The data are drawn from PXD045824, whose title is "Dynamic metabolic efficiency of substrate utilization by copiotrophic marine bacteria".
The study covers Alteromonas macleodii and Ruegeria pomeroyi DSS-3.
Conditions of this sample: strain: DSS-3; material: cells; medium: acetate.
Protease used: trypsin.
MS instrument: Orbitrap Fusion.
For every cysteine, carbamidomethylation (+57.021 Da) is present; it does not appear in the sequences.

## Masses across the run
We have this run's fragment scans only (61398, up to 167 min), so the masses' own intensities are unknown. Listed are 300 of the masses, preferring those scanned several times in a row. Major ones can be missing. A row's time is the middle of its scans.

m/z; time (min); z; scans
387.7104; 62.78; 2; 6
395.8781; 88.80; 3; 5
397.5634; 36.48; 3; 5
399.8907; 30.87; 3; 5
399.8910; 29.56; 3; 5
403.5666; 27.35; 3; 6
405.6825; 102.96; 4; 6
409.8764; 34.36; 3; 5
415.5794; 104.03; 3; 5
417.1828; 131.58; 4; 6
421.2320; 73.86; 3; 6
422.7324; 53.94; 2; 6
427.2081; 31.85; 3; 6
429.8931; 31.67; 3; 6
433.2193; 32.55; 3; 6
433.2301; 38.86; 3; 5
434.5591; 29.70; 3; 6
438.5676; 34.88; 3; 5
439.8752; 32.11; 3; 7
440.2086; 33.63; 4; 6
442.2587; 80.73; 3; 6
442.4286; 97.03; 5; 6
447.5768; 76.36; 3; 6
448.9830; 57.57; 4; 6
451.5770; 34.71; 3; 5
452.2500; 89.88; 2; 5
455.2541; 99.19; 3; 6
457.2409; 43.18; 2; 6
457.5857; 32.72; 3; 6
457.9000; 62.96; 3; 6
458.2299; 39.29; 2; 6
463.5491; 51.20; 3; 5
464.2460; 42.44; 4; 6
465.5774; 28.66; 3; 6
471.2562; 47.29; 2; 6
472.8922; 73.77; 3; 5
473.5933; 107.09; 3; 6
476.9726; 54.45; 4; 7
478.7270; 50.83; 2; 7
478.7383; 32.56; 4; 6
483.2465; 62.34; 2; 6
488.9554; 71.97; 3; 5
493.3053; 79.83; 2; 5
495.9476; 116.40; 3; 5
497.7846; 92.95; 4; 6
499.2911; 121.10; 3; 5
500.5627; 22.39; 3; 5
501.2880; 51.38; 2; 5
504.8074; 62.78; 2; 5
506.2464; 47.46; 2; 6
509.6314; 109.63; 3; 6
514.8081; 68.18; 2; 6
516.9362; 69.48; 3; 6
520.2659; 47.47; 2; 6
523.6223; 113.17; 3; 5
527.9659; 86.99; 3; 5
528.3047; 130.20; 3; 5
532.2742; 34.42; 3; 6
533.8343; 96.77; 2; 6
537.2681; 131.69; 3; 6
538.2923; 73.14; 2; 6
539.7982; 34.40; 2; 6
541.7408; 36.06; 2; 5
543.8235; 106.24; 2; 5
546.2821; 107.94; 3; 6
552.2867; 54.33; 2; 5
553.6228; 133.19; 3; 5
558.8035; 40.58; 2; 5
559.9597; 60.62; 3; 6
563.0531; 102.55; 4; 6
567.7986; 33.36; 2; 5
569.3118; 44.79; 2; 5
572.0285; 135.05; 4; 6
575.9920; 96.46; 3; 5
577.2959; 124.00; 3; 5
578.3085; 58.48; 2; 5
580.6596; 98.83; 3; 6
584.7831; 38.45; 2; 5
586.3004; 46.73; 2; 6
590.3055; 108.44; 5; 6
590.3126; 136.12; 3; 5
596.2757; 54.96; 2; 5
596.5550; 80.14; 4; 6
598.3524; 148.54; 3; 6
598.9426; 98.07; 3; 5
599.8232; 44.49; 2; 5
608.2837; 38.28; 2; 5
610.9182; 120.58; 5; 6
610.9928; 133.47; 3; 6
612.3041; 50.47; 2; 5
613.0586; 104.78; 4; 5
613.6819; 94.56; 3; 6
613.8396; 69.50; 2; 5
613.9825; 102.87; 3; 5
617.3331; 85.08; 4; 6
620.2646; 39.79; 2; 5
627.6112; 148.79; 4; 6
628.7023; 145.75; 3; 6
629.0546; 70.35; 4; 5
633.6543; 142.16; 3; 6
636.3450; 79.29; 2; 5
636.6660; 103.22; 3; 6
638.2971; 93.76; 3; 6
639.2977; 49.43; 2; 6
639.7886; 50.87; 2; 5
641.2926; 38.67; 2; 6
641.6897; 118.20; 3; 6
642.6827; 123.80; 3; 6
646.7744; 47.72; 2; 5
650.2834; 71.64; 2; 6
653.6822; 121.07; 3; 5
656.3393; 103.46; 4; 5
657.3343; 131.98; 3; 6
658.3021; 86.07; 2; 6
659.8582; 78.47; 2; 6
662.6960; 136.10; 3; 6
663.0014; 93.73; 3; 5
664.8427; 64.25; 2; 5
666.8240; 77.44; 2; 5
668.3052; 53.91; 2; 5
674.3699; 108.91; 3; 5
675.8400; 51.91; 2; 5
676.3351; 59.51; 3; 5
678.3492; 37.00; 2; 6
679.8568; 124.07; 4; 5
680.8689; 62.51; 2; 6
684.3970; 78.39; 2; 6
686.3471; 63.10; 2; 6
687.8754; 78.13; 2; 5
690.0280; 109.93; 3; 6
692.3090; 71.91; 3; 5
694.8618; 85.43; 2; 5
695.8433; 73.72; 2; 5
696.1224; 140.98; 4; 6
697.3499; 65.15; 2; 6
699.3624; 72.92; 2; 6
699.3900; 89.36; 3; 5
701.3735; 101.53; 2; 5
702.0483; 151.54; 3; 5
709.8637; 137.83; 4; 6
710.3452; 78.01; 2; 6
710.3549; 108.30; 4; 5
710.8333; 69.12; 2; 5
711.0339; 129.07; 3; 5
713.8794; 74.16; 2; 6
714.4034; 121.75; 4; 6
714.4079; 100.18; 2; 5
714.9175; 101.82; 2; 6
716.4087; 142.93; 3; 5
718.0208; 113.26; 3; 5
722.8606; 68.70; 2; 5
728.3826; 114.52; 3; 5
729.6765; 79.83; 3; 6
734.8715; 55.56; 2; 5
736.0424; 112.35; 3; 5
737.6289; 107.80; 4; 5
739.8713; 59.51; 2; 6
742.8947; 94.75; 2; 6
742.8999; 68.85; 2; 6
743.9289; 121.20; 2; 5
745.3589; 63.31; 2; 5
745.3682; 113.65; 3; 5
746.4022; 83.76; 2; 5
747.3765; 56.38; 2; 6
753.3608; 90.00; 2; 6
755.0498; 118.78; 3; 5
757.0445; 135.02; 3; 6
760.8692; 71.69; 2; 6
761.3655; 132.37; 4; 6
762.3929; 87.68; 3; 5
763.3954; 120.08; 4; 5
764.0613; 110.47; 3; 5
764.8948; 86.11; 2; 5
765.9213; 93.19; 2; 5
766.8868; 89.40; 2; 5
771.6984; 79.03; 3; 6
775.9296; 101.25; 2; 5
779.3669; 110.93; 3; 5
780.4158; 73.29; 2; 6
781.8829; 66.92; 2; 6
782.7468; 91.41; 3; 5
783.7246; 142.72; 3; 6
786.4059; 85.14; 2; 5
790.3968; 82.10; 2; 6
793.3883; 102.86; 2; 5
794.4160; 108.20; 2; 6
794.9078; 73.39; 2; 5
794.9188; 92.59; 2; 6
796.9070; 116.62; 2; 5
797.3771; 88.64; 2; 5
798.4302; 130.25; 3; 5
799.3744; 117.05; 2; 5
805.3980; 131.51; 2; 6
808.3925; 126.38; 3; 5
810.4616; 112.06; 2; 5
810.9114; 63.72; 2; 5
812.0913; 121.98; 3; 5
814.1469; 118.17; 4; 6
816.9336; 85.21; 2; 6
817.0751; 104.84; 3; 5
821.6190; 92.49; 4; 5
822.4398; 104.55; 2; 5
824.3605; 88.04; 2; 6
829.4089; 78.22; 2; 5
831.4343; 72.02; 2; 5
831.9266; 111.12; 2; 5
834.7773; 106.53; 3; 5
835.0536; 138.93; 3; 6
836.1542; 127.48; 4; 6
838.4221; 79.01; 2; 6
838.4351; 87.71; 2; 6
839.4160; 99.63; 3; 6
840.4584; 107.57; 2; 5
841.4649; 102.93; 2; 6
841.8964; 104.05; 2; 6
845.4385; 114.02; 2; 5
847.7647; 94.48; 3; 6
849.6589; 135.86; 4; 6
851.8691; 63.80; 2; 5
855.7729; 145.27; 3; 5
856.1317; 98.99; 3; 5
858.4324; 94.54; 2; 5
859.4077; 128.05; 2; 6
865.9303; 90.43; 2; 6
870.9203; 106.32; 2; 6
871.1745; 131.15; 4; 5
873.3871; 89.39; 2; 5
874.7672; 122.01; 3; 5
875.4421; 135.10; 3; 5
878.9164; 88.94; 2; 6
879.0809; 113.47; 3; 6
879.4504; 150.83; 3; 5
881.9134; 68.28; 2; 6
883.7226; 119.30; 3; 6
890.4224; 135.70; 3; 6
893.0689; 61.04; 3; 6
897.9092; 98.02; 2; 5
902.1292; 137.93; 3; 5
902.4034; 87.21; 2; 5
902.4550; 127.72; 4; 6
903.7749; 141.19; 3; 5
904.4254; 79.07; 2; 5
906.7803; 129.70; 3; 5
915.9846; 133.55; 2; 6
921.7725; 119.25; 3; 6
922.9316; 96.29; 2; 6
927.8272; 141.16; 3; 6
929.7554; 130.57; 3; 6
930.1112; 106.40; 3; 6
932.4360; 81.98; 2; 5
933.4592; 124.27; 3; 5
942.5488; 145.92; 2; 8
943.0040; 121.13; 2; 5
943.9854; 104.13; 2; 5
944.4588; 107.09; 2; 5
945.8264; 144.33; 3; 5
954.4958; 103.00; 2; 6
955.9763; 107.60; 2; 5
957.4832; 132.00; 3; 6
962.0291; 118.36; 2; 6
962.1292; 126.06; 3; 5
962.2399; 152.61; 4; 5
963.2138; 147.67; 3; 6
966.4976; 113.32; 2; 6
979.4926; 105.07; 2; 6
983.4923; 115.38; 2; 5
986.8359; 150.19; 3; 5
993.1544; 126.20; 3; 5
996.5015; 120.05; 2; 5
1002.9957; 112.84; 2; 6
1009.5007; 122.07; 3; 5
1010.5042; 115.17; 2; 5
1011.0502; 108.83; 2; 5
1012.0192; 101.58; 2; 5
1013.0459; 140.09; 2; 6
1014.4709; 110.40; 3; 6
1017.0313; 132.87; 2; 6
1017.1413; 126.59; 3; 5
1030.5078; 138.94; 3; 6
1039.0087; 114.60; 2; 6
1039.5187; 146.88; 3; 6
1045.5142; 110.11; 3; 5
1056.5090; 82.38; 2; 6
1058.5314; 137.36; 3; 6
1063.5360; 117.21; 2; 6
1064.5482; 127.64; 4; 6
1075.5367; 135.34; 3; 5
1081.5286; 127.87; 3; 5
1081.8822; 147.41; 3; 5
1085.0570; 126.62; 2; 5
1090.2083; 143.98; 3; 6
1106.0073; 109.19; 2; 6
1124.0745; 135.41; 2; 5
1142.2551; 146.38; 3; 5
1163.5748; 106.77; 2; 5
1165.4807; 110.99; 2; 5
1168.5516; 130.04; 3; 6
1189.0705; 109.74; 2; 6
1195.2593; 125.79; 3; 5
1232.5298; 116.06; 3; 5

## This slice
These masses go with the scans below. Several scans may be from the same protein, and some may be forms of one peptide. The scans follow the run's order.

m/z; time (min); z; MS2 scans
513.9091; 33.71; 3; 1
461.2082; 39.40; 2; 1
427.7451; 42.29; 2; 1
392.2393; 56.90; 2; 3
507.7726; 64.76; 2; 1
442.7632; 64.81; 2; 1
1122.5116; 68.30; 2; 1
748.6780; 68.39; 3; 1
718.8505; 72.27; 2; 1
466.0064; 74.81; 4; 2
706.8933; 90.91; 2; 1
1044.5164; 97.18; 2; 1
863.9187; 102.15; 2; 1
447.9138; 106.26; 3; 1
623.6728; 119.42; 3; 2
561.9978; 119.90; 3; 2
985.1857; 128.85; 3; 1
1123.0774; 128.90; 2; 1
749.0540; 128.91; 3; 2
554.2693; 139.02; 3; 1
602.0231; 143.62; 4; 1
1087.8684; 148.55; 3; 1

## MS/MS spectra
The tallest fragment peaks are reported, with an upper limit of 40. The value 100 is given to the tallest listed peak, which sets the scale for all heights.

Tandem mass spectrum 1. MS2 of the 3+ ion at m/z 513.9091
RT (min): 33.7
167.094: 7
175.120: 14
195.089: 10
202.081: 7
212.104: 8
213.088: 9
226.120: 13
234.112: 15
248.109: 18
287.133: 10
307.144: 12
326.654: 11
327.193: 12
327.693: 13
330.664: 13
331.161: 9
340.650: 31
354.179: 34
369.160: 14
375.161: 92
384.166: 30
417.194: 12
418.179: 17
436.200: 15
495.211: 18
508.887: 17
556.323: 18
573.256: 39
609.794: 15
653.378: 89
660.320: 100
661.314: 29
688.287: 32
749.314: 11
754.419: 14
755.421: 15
Proposed peptides:
1) HYGHANSLPQQCK: fairly high
Source protein: Uncharacterized protein (SPO3452a, V5UZ33)
Peak assignments:
307.144 y2
660.320 y5
330.664 y5++
495.211 b4
248.109 b4++
340.650 b6++
384.166 b7++
417.194 y3-H2O
418.179 y3-NH3
749.314 b7-H2O
375.161 b7-H2O++
167.094 internal GH-CO
195.089 internal GH
202.081 internal NS
226.120 internal PQ
354.179 internal PQQ

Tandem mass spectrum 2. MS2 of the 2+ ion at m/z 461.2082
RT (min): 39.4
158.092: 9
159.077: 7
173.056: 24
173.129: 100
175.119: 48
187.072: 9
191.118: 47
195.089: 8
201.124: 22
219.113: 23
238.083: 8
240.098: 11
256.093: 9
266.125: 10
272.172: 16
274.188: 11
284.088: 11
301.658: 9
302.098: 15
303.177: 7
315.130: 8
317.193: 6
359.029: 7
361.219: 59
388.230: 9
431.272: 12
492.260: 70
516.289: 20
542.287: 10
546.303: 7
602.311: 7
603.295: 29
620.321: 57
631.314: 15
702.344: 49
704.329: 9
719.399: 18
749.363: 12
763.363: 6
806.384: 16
Proposed peptides:
1) N[Deamidated]GEQMSVR: high
Source protein: Oxidoreductase molybdopterin-binding domain-containing protein (SPO0162, Q5LWV9)
Peak assignments:
175.119 y1
274.188 y2
361.219 y3
492.260 y4
620.321 y5
749.363 y6
806.384 y7
173.056 b2
302.098 b3
158.092 y1-NH3
602.311 y5-H2O
603.295 y5-NH3
301.658 y5-H2O++
284.088 b3-H2O
159.077 internal GE-CO
187.072 internal GE
315.130 internal GEQ

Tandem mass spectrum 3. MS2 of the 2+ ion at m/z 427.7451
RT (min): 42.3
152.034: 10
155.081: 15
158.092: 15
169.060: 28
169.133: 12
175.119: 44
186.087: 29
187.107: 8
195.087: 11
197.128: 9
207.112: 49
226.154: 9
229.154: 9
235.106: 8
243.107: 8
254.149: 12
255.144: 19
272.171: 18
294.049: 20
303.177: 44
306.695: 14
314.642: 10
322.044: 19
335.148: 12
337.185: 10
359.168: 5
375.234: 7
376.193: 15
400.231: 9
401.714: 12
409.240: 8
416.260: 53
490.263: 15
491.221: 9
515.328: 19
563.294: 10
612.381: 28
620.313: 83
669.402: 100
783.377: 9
Proposed peptides:
1) GQGPVLGAR: high
Source protein: Uncharacterized protein (SPO3452a, V5UZ33)
Peak assignments:
175.119 y1
303.177 y3
416.260 y4
515.328 y5
612.381 y6
306.695 y6++
669.402 y7
186.087 b2
243.107 b3
169.060 b2-NH3
158.092 a2
155.081 internal GP
169.133 internal PV-CO
197.128 internal PV
254.149 internal GPV

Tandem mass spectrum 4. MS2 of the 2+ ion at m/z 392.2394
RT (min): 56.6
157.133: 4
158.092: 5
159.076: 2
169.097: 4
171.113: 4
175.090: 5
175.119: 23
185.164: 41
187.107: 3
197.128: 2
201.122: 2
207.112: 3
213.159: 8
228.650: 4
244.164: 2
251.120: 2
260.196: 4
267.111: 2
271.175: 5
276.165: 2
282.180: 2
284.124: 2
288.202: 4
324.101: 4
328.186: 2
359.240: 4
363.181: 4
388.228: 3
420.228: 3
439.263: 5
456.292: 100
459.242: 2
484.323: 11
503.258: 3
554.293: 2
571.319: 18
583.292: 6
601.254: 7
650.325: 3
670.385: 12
Proposed peptides:
1) LVDPALR: high
Source protein: Probable nicotinate-nucleotide pyrophosphorylase [carboxylating] (nadC, Q5LNG0)
Peak assignments:
175.119 y1
288.202 y2
359.240 y3
456.292 y4
228.650 y4++
571.319 y5
670.385 y6
213.159 b2
328.186 b3
158.092 y1-NH3
271.175 y2-NH3
439.263 y4-NH3
554.293 y5-NH3
185.164 a2
169.097 internal PA
282.180 internal PAL
284.124 internal DPA

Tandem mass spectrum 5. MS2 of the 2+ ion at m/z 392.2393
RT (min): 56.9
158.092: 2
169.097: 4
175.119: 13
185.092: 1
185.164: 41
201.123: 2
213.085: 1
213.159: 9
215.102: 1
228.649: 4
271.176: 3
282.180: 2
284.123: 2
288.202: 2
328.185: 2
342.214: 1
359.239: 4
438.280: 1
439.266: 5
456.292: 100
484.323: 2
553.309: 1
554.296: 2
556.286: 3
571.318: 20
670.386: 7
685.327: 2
The same precursor as scan 4 and at about the same time. The peaks in common include scan 4's b3, y1, y2, y3, y4, y4++, y5 and y6.
Proposed peptides:
1) LVDPALR: high
Source protein: Probable nicotinate-nucleotide pyrophosphorylase [carboxylating] (nadC, Q5LNG0)
Peak assignments:
175.119 y1
288.202 y2
359.239 y3
456.292 y4
228.649 y4++
571.318 y5
670.386 y6
213.159 b2
328.185 b3
158.092 y1-NH3
271.176 y2-NH3
342.214 y3-NH3
438.280 y4-H2O
439.266 y4-NH3
553.309 y5-H2O
554.296 y5-NH3
185.164 a2
169.097 internal PA
185.092 internal DP-CO
213.085 internal DP
215.102 internal VD
282.180 internal PAL
284.123 internal DPA

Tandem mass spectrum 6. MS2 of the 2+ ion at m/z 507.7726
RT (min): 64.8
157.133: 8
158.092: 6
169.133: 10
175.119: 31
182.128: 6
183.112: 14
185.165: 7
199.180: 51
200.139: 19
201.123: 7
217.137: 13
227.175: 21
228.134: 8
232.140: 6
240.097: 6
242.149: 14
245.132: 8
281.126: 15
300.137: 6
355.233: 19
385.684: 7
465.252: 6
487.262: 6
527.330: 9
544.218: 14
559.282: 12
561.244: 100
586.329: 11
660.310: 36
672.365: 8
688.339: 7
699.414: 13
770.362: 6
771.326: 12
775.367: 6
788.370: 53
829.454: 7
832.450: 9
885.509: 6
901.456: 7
Proposed peptides:
1) LLQVPCER: high
Source protein: Carbon monoxide dehydrogenase operon C protein (coxC, Q5LQT6)
Peak assignments:
175.119 y1
561.244 y4
281.126 y4++
660.310 y5
788.370 y6
901.456 y7
227.175 b2
355.233 b3
158.092 y1-NH3
544.218 y4-NH3
770.362 y6-H2O
385.684 y6-H2O++
199.180 a2
200.139 internal QV-CO
228.134 internal QV
242.149 internal LQ

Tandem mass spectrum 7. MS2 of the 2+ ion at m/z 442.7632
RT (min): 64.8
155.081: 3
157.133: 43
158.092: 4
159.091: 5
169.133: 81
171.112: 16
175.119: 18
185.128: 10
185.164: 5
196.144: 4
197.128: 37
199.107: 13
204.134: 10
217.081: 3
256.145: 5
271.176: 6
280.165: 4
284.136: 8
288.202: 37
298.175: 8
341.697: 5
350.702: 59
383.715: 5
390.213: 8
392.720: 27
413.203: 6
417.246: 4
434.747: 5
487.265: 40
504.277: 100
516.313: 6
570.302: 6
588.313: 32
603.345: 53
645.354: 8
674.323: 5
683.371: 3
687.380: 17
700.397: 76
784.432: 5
Proposed peptides:
1) ALPVSEIR: high
Source protein: Oxidoreductase molybdopterin-binding domain-containing protein (SPO0162, Q5LWV9)
Peak assignments:
175.119 y1
288.202 y2
417.246 y3
504.277 y4
603.345 y5
700.397 y6
350.702 y6++
185.128 b2
158.092 y1-NH3
271.176 y2-NH3
683.371 y6-NH3
341.697 y6-H2O++
157.133 a2
169.133 internal PV-CO
197.128 internal PV
217.081 internal SE
413.203 internal PVSE
Likely also present: TPVTPWGK, 2+, precursor 443.24. Ions: b2 199.107, y2 204.134, b3 298.175, y3 390.213, y4 487.265, y5 588.313, y6 687.380, y7 784.432

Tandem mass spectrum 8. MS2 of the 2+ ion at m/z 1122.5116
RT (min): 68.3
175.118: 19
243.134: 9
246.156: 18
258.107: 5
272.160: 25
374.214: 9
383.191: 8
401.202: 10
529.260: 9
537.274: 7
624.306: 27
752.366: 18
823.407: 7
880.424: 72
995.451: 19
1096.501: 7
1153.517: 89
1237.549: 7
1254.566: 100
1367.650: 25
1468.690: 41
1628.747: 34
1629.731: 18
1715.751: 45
Proposed peptides:
1) TGLEQSCTLTGTDGAQSYQAR: high
Source protein: DNA-directed DNA polymerase (SPO1807, Q5LSG1)
Peak assignments:
175.118 y1
246.156 y2
374.214 y3
537.274 y4
624.306 y5
752.366 y6
823.407 y7
880.424 y8
995.451 y9
1096.501 y10
1153.517 y11
1254.566 y12
1367.650 y13
1468.690 y14
1715.751 y16
272.160 b3
401.202 b4
529.260 b5
1237.549 y12-NH3
383.191 b4-H2O
243.134 internal LE
258.107 internal EQ

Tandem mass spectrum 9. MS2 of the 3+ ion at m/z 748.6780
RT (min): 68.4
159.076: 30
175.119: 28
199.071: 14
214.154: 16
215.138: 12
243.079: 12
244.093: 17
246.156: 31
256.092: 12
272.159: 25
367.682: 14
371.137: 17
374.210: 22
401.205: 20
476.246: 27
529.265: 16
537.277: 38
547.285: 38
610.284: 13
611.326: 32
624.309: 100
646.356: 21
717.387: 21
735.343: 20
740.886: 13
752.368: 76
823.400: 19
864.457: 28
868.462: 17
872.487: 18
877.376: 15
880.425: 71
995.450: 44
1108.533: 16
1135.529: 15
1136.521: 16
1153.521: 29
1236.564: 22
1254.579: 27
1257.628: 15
Same neutral mass as scan 8, in a different charge state and at about the same time. Shared peaks include scan 8's y4, y5, y6, y7, y8, y9, y11 and y12.
Proposed peptides:
1) TGLEQSCTLTGTDGAQSYQAR: high
Source protein: DNA-directed DNA polymerase (SPO1807, Q5LSG1)
Peak assignments:
175.119 y1
246.156 y2
374.210 y3
537.277 y4
624.309 y5
752.368 y6
823.400 y7
880.425 y8
995.450 y9
1153.521 y11
1254.579 y12
159.076 b2
272.159 b3
401.205 b4
529.265 b5
877.376 b8
735.343 y6-NH3
367.682 y6-H2O++
1236.564 y12-H2O
215.138 internal TL
244.093 internal DGA
Likely also present: EMQDEFAVASQNK, 2+, precursor 748.84. Ions: y4 476.246, y5 547.285, y6 646.356, y7 717.387, y8 864.457, y10 1108.533

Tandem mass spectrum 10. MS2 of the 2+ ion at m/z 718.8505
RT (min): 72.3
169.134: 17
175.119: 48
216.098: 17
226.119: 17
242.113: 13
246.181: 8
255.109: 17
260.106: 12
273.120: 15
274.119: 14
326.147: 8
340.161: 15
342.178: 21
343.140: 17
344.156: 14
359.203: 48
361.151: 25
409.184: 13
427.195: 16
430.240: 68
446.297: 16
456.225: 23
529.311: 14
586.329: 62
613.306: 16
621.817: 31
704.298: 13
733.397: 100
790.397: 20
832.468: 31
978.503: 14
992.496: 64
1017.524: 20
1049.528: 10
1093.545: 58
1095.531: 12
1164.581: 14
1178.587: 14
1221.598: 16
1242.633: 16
Proposed peptides:
1) SGAGATCVFGVAPSR: high
Source protein: Cupin family protein (SPO2947, Q5LPA1)
Peak assignments:
175.119 y1
359.203 y3
430.240 y4
529.311 y5
586.329 y6
733.397 y7
832.468 y8
992.496 y9
1093.545 y10
1164.581 y11
1221.598 y12
216.098 b3
273.120 b4
344.156 b5
704.298 b8
342.178 y3-NH3
255.109 b4-H2O
326.147 b5-H2O
427.195 b6-H2O
260.106 internal CV
343.140 internal TCV-H2O
361.151 internal TCV

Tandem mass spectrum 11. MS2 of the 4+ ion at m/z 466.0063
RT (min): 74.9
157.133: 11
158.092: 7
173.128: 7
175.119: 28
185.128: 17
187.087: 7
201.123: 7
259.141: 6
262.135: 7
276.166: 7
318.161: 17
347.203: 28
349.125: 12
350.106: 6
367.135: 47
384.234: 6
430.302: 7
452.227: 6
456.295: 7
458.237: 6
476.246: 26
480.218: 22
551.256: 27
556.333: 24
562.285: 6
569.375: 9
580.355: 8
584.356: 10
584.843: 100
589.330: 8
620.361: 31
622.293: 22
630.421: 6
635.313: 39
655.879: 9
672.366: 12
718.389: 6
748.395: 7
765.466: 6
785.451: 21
Proposed peptides:
1) DNHIAAAGGIRPVLEATR: high
Source protein: Probable nicotinate-nucleotide pyrophosphorylase [carboxylating] (nadC, Q5LNG0)
Peak assignments:
175.119 y1
276.166 y2
347.203 y3
476.246 y4
589.330 y5
785.451 y7
556.333 y10++
584.843 y11++
620.361 y12++
655.879 y13++
367.135 b3
480.218 b4
551.256 b5
622.293 b6
158.092 y1-NH3
259.141 y2-NH3
458.237 y4-H2O
349.125 b3-H2O
350.106 b3-NH3
452.227 a4
157.133 internal IA-CO
185.128 internal IA
384.234 internal GGIR

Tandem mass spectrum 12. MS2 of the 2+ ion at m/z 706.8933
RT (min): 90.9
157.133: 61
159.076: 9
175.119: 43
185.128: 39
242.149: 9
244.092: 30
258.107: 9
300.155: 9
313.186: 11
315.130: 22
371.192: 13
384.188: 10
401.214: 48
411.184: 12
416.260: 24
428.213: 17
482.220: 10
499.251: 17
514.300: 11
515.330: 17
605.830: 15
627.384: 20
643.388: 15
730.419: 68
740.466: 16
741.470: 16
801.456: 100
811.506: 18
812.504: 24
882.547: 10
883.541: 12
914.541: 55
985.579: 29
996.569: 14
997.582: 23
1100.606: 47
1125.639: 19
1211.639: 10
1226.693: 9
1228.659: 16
Proposed peptides:
1) AIQDALASQVGAIR: high
Source protein: Carbon monoxide dehydrogenase operon C protein (coxC, Q5LQT6)
Peak assignments:
175.119 y1
416.260 y4
515.330 y5
643.388 y6
730.419 y7
801.456 y8
914.541 y9
985.579 y10
1100.606 y11
1228.659 y12
185.128 b2
313.186 b3
428.213 b4
499.251 b5
1211.639 y12-NH3
605.830 y12-H2O++
411.184 b4-NH3
482.220 b5-NH3
157.133 a2
159.076 internal AS
242.149 internal IQ
244.092 internal QD
300.155 internal DAL
315.130 internal QDA
371.192 internal DALA
Likely also present: ALTGANAAILIPER, 2+, precursor 705.41. Ions: y3 401.214, y4 514.300, y5 627.384, y6 740.466, y7 811.506

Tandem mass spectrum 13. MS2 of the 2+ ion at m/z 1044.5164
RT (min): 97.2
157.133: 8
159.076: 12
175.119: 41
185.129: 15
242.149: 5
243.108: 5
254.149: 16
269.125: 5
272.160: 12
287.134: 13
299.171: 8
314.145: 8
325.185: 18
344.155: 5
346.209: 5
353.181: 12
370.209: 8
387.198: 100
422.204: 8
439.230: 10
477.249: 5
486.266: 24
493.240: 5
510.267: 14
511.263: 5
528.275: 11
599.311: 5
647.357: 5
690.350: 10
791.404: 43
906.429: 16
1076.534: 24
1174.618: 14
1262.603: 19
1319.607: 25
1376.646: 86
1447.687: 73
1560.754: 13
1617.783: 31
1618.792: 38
Proposed peptides:
1) ALSAQGLAGGGEGIDTGFVPDR: high
Source protein: Metallo-beta-lactamase family protein (SPO2174, Q5LRF5)
Peak assignments:
175.119 y1
387.198 y3
486.266 y4
690.350 y6
791.404 y7
906.429 y8
1076.534 y10
1262.603 y12
1319.607 y13
1376.646 y14
1447.687 y15
1560.754 y16
1617.783 y17
185.129 b2
272.160 b3
528.275 b6
254.149 b3-H2O
325.185 b4-H2O
510.267 b6-H2O
157.133 a2
159.076 internal SA
242.149 internal GLA
269.125 internal SAQ-H2O
287.134 internal SAQ
299.171 internal QGL
344.155 internal SAQG
370.209 internal AQGL
1618.792 y17 isotope
Likely also present: ANGALDVTTAGSVANVGLMAQK, 2+, precursor 1044.54. Ions: b3 243.108, b4 314.145, y3 346.209, y4 477.249, y6 647.357, y12 1174.618

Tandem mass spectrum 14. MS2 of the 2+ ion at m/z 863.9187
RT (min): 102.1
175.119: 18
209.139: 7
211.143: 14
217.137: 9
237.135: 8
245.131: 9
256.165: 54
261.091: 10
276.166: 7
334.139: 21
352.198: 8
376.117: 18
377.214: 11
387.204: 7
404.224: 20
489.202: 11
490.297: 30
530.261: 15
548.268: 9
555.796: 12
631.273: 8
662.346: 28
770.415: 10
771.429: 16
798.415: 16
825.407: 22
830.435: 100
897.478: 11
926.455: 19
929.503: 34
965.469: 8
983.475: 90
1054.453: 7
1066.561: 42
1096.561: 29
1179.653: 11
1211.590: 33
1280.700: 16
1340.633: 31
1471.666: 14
Proposed peptides:
1) AALMEDLGTYGDITTR: high
Source protein: Probable nicotinate-nucleotide pyrophosphorylase [carboxylating] (nadC, Q5LNG0)
Peak assignments:
175.119 y1
276.166 y2
377.214 y3
490.297 y4
662.346 y6
825.407 y7
926.455 y8
983.475 y9
1096.561 y10
1211.590 y11
1340.633 y12
1471.666 y13
256.165 b3
387.204 b4
631.273 b6
965.469 y9-H2O
217.137 internal LM-CO
245.131 internal LM
261.091 internal ME
376.117 internal MED
489.202 internal LMED
Likely also present: ADFITLHVPLTDQTR, 2+, precursor 863.96. Ions: b3 334.139, y3 404.224, b5 548.268, b7 798.415, y7 830.435, b8 897.478, y8 929.503, y9 1066.561, y10 1179.653, y11 1280.700

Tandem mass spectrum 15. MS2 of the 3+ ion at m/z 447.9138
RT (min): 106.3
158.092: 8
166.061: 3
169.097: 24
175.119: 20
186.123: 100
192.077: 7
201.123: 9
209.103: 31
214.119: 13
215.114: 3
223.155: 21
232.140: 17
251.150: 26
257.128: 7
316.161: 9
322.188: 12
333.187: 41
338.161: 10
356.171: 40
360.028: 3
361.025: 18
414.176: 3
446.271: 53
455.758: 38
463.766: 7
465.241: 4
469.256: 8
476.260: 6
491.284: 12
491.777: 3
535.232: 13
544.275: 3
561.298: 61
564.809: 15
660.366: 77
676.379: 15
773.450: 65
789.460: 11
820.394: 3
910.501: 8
Proposed peptides:
1) NVFAHLVDLTGR: high
Source protein: Metallo-beta-lactamase family protein (SPO2174, Q5LRF5)
Peak assignments:
175.119 y1
232.140 y2
333.187 y3
446.271 y4
561.298 y5
660.366 y6
773.450 y7
910.501 y8
455.758 y8++
564.809 y10++
214.119 b2
158.092 y1-NH3
215.114 y2-NH3
316.161 y3-NH3
544.275 y5-NH3
186.123 a2
209.103 internal AH
223.155 internal HL-CO
251.150 internal HL
322.188 internal AHL
356.171 internal FAH
465.241 internal HLVD
469.256 internal FAHL

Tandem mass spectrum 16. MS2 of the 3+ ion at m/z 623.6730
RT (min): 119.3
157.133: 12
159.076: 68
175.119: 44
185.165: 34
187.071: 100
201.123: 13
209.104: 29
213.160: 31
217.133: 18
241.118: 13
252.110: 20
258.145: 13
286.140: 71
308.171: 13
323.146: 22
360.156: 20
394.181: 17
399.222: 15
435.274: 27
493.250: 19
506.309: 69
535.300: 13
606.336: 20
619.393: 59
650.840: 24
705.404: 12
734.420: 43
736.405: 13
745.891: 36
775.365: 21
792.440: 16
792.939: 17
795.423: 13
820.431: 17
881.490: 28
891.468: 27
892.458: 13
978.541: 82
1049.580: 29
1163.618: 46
Proposed peptides:
1) DAVIVAHNAPFDIAFLR: high
Source protein: DNA-directed DNA polymerase (SPO1807, Q5LSG1)
Peak assignments:
175.119 y1
435.274 y3
506.309 y4
619.393 y5
734.420 y6
881.490 y7
978.541 y8
1049.580 y9
1163.618 y10
650.840 y11++
792.440 y14++
187.071 b2
286.140 b3
399.222 b4
820.431 b8
891.468 b9
159.076 a2
258.145 a3
185.165 internal VI-CO
209.104 internal AH
213.160 internal VI
252.110 internal HN
308.171 internal VAH
323.146 internal AHN
360.156 internal PFD
394.181 internal AHNA
792.939 y14++ isotope

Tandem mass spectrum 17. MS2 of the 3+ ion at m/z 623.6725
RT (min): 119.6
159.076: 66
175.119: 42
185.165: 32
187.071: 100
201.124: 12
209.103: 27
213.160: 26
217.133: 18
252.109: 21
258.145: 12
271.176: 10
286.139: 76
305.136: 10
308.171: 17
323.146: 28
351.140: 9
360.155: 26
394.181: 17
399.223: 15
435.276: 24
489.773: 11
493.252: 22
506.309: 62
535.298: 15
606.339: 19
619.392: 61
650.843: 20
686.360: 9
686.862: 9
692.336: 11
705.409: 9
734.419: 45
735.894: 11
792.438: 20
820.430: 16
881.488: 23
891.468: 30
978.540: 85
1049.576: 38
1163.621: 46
The same precursor as scan 16 and at about the same time. Shared peaks include that scan's y5, y6, y7, y8, y9, y10, y11++ and y14++.
Proposed peptides:
1) DAVIVAHNAPFDIAFLR: high
Source protein: DNA-directed DNA polymerase (SPO1807, Q5LSG1)
Peak assignments:
175.119 y1
435.276 y3
506.309 y4
619.392 y5
734.419 y6
881.488 y7
978.540 y8
489.773 y8++
1049.576 y9
1163.621 y10
650.843 y11++
686.360 y12++
735.894 y13++
792.438 y14++
187.071 b2
286.139 b3
399.223 b4
820.430 b8
891.468 b9
271.176 y2-NH3
159.076 a2
258.145 a3
185.165 internal VI-CO
209.103 internal AH
213.160 internal VI
252.109 internal HN
308.171 internal VAH
323.146 internal AHN
360.155 internal PFD
394.181 internal AHNA
686.862 y12++ isotope

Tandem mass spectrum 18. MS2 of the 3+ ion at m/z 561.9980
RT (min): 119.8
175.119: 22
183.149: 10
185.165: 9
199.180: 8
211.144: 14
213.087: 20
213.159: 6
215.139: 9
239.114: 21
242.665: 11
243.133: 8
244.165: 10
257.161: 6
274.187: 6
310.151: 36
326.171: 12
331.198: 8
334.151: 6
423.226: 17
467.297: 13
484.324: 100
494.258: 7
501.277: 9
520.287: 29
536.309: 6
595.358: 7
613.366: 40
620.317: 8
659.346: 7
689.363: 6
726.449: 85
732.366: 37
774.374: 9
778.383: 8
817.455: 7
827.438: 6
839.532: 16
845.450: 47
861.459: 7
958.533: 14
Proposed peptides:
1) THAPLPDLILEPLVR: high
Source protein: Probable nicotinate-nucleotide pyrophosphorylase [carboxylating] (nadC, Q5LNG0)
Peak assignments:
175.119 y1
274.187 y2
484.324 y4
242.665 y4++
613.366 y5
726.449 y6
839.532 y7
239.114 b2
310.151 b3
520.287 b5
732.366 b7
845.450 b8
423.226 b8++
958.533 b9
536.309 b10++
257.161 y2-NH3
467.297 y4-NH3
595.358 y5-H2O
827.438 b8-H2O
817.455 a8
183.149 internal PL-CO
185.165 internal LV-CO
211.144 internal PL
213.087 internal PD
213.159 internal LV
215.139 internal LE-CO
243.133 internal LE
326.171 internal LPD

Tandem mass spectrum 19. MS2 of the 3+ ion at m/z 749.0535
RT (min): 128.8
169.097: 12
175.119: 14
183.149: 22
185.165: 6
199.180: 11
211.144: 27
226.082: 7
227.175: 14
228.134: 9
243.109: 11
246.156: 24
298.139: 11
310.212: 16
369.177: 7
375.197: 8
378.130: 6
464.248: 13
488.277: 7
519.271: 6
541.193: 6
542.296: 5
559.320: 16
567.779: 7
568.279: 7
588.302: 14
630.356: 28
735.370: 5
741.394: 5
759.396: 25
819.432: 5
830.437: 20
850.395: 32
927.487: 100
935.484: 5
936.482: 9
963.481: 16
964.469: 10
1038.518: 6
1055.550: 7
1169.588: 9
Proposed peptides:
1) PLVYDFDLLNQPAEAALEAR: high
Source protein: DNA-directed DNA polymerase (SPO1807, Q5LSG1)
Peak assignments:
175.119 y1
246.156 y2
375.197 y3
488.277 y4
559.320 y5
630.356 y6
759.396 y7
830.437 y8
927.487 y9
464.248 y9++
1055.550 y10
1169.588 y11
211.144 b2
310.212 b3
588.302 b5
735.370 b6
850.395 b7
963.481 b8
542.296 y5-NH3
741.394 y7-H2O
1038.518 y10-NH3
519.271 y10-H2O++
183.149 a2
935.484 a8
169.097 internal PA
199.180 internal LL-CO
227.175 internal LL
228.134 internal LN
243.109 internal NQ
298.139 internal PAE
369.177 internal PAEA
378.130 internal DFD
541.193 internal YDFD

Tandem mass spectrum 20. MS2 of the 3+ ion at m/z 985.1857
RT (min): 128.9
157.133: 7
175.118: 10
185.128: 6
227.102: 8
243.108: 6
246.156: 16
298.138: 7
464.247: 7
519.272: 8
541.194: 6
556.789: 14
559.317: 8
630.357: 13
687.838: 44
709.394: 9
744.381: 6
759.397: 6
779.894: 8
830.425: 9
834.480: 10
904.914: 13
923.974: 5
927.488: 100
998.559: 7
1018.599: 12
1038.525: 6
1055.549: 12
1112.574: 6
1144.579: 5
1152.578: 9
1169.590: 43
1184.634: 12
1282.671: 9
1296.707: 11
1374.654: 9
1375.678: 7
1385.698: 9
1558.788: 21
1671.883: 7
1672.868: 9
Relative to scan 19, this peptide measures about 708.40 Da heavier. Shared peaks include that scan's y5, y6, y7, y8, y9, y9++, y10 and y11. Moved by the same mass: scan 19's b3 to 1018.599 (b10 here), b7 to 1558.788 (b14 here), b8 to 1671.883 (b15 here).
Proposed peptides:
1) IAPEAARPLVYDFDLLNQPAEAALEAR: high
Source protein: DNA-directed DNA polymerase (SPO1807, Q5LSG1)
Peak assignments:
175.118 y1
246.156 y2
559.317 y5
630.357 y6
759.397 y7
830.425 y8
927.488 y9
464.247 y9++
1055.549 y10
1169.590 y11
1282.671 y12
185.128 b2
709.394 b7
1018.599 b10
1558.788 b14
779.894 b14++
1671.883 b15
1038.525 y10-NH3
519.272 y10-H2O++
157.133 a2
227.102 internal PE
243.108 internal NQ
298.138 internal APE
541.194 internal YDFD

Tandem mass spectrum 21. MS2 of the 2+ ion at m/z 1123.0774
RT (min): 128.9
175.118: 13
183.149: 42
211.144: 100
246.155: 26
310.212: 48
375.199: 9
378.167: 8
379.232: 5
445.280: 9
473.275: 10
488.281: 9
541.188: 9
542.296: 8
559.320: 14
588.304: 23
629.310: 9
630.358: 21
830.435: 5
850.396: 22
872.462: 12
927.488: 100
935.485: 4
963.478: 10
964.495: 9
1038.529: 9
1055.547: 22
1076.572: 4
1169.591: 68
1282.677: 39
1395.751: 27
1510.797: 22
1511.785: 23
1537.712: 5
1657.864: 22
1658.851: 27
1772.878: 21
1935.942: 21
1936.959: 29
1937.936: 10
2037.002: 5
The same neutral mass as scan 19, at another charge and at about the same time. The peaks in common include scan 19's y3, y4, y5, y6, y8, y9, y10 and y11.
Proposed peptides:
1) PLVYDFDLLNQPAEAALEAR: high
Source protein: DNA-directed DNA polymerase (SPO1807, Q5LSG1)
Peak assignments:
175.118 y1
246.155 y2
375.199 y3
488.281 y4
559.320 y5
630.358 y6
830.435 y8
927.488 y9
1055.547 y10
1169.591 y11
1282.677 y12
1395.751 y13
1510.797 y14
1657.864 y15
1772.878 y16
1935.942 y17
211.144 b2
310.212 b3
473.275 b4
588.304 b5
850.396 b7
963.478 b8
1076.572 b9
542.296 y5-NH3
1038.529 y10-NH3
183.149 a2
445.280 a4
935.485 a8
378.167 internal VYD
541.188 internal YDFD
1936.959 y17 isotope

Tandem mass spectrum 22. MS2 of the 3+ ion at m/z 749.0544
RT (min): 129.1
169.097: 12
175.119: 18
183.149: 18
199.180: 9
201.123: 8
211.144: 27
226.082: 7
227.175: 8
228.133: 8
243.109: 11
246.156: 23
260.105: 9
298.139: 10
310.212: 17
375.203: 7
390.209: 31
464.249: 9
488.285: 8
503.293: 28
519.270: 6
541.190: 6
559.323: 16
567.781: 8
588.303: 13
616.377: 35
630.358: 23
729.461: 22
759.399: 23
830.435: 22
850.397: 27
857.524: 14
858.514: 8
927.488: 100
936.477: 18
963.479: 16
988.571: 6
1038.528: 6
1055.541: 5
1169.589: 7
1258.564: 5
Same neutral mass as scan 21, at another charge and at about the same time. The peaks in common include that scan's y2, y4, y5, y6, y8, y9, y10 and y11.
Proposed peptides:
1) PLVYDFDLLNQPAEAALEAR: high
Source protein: DNA-directed DNA polymerase (SPO1807, Q5LSG1)
Peak assignments:
175.119 y1
246.156 y2
488.285 y4
559.323 y5
630.358 y6
759.399 y7
830.435 y8
927.488 y9
464.249 y9++
1055.541 y10
1169.589 y11
211.144 b2
310.212 b3
588.303 b5
850.397 b7
963.479 b8
1038.528 y10-NH3
519.270 y10-H2O++
183.149 a2
169.097 internal PA
199.180 internal LL-CO
227.175 internal LL
228.133 internal LN
243.109 internal NQ
298.139 internal PAE
541.190 internal YDFD

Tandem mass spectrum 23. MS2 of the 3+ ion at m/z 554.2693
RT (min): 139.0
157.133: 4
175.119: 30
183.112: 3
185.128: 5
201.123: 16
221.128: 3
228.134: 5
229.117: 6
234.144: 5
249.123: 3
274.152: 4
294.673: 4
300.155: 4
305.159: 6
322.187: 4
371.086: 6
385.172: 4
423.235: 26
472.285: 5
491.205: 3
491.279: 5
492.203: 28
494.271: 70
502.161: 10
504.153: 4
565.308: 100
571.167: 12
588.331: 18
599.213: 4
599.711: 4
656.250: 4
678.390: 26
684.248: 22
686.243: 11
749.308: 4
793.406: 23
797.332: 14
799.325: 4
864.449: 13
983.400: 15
Proposed peptides: unidentified

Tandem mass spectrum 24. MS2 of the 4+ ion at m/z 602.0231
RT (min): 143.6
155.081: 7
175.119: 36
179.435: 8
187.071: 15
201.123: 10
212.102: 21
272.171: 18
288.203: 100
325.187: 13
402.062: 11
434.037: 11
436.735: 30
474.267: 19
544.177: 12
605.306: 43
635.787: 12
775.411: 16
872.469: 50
Proposed peptides: no peptide assigned

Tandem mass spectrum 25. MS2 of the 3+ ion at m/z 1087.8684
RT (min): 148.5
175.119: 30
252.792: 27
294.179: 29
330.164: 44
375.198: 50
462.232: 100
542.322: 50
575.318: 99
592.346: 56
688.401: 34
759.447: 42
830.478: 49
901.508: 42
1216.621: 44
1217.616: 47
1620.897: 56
Proposed peptides:
1) VETLVADGQTCAAGDTLMVIEGEAAAILSAER: fairly high
Source protein: Probable nicotinate-nucleotide pyrophosphorylase [carboxylating] (nadC, Q5LNG0)
Peak assignments:
175.119 y1
375.198 y3
462.232 y4
575.318 y5
688.401 y6
759.447 y7
830.478 y8
901.508 y9
1216.621 y12
330.164 b3
542.322 b5
1217.616 y12 isotope

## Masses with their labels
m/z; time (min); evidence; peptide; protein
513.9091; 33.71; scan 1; HYGHANSLPQQCK; Uncharacterized protein (V5UZ33)
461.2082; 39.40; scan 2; N[Deamidated]GEQMSVR; Oxidoreductase molybdopterin-binding domain-containing protein (Q5LWV9)
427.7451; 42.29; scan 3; GQGPVLGAR; Uncharacterized protein (V5UZ33)
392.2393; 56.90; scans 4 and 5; LVDPALR; nadC
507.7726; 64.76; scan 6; LLQVPCER; coxC
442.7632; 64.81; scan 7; ALPVSEIR; Oxidoreductase molybdopterin-binding domain-containing protein (Q5LWV9)
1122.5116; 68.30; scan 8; TGLEQSCTLTGTDGAQSYQAR; DNA-directed DNA polymerase (Q5LSG1)
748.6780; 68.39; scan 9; TGLEQSCTLTGTDGAQSYQAR; DNA-directed DNA polymerase (Q5LSG1)
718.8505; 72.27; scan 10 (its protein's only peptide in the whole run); SGAGATCVFGVAPSR; Cupin family protein (Q5LPA1) (rests on one peptide)
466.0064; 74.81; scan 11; DNHIAAAGGIRPVLEATR; nadC
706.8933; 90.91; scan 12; AIQDALASQVGAIR; coxC
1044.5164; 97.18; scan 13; ALSAQGLAGGGEGIDTGFVPDR; Metallo-beta-lactamase family protein (Q5LRF5)
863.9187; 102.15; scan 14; AALMEDLGTYGDITTR; nadC
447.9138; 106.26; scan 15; NVFAHLVDLTGR; Metallo-beta-lactamase family protein (Q5LRF5)
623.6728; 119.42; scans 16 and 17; DAVIVAHNAPFDIAFLR; DNA-directed DNA polymerase (Q5LSG1)
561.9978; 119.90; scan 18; THAPLPDLILEPLVR; nadC
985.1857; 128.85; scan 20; IAPEAARPLVYDFDLLNQPAEAALEAR; DNA-directed DNA polymerase (Q5LSG1)
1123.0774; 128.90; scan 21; PLVYDFDLLNQPAEAALEAR; DNA-directed DNA polymerase (Q5LSG1)
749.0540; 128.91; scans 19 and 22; PLVYDFDLLNQPAEAALEAR; DNA-directed DNA polymerase (Q5LSG1)
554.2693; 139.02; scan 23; unknown; -
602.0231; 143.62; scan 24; unknown; -
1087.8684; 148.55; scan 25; VETLVADGQTCAAGDTLMVIEGEAAAILSAER; nadC

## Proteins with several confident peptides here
- Scans 1 and 3: 2 peptides of Uncharacterized protein (SPO3452a, V5UZ33). These scans cover residues 104-112 and 117-129 of its 158 residues.
- Scans 2 and 7: 2 peptides of Oxidoreductase molybdopterin-binding domain-containing protein (SPO0162, Q5LWV9). These scans cover residues 51-58 and 118-125 of its 162 residues.
- Scans 4, 5, 11, 14, 18 and 25: 5 peptides of Probable nicotinate-nucleotide pyrophosphorylase [carboxylating] (nadC, Q5LNG0). These scans cover residues 2-32, 65-103 and 171-188 of its 282 residues.
- Scans 6 and 12: 2 peptides of Carbon monoxide dehydrogenase operon C protein (coxC, Q5LQT6). These scans cover residues 257-264 and 358-371 of its 373 residues.
- Scans 8, 9, 16, 17, 19, 20, 21 and 22: 4 peptides of DNA-directed DNA polymerase (SPO1807, Q5LSG1). These scans cover residues 204-224, 245-271 and 358-374 of its 470 residues.
- Scans 13 and 15: 2 peptides of Metallo-beta-lactamase family protein (SPO2174, Q5LRF5). These scans cover residues 117-138 and 275-286 of its 305 residues.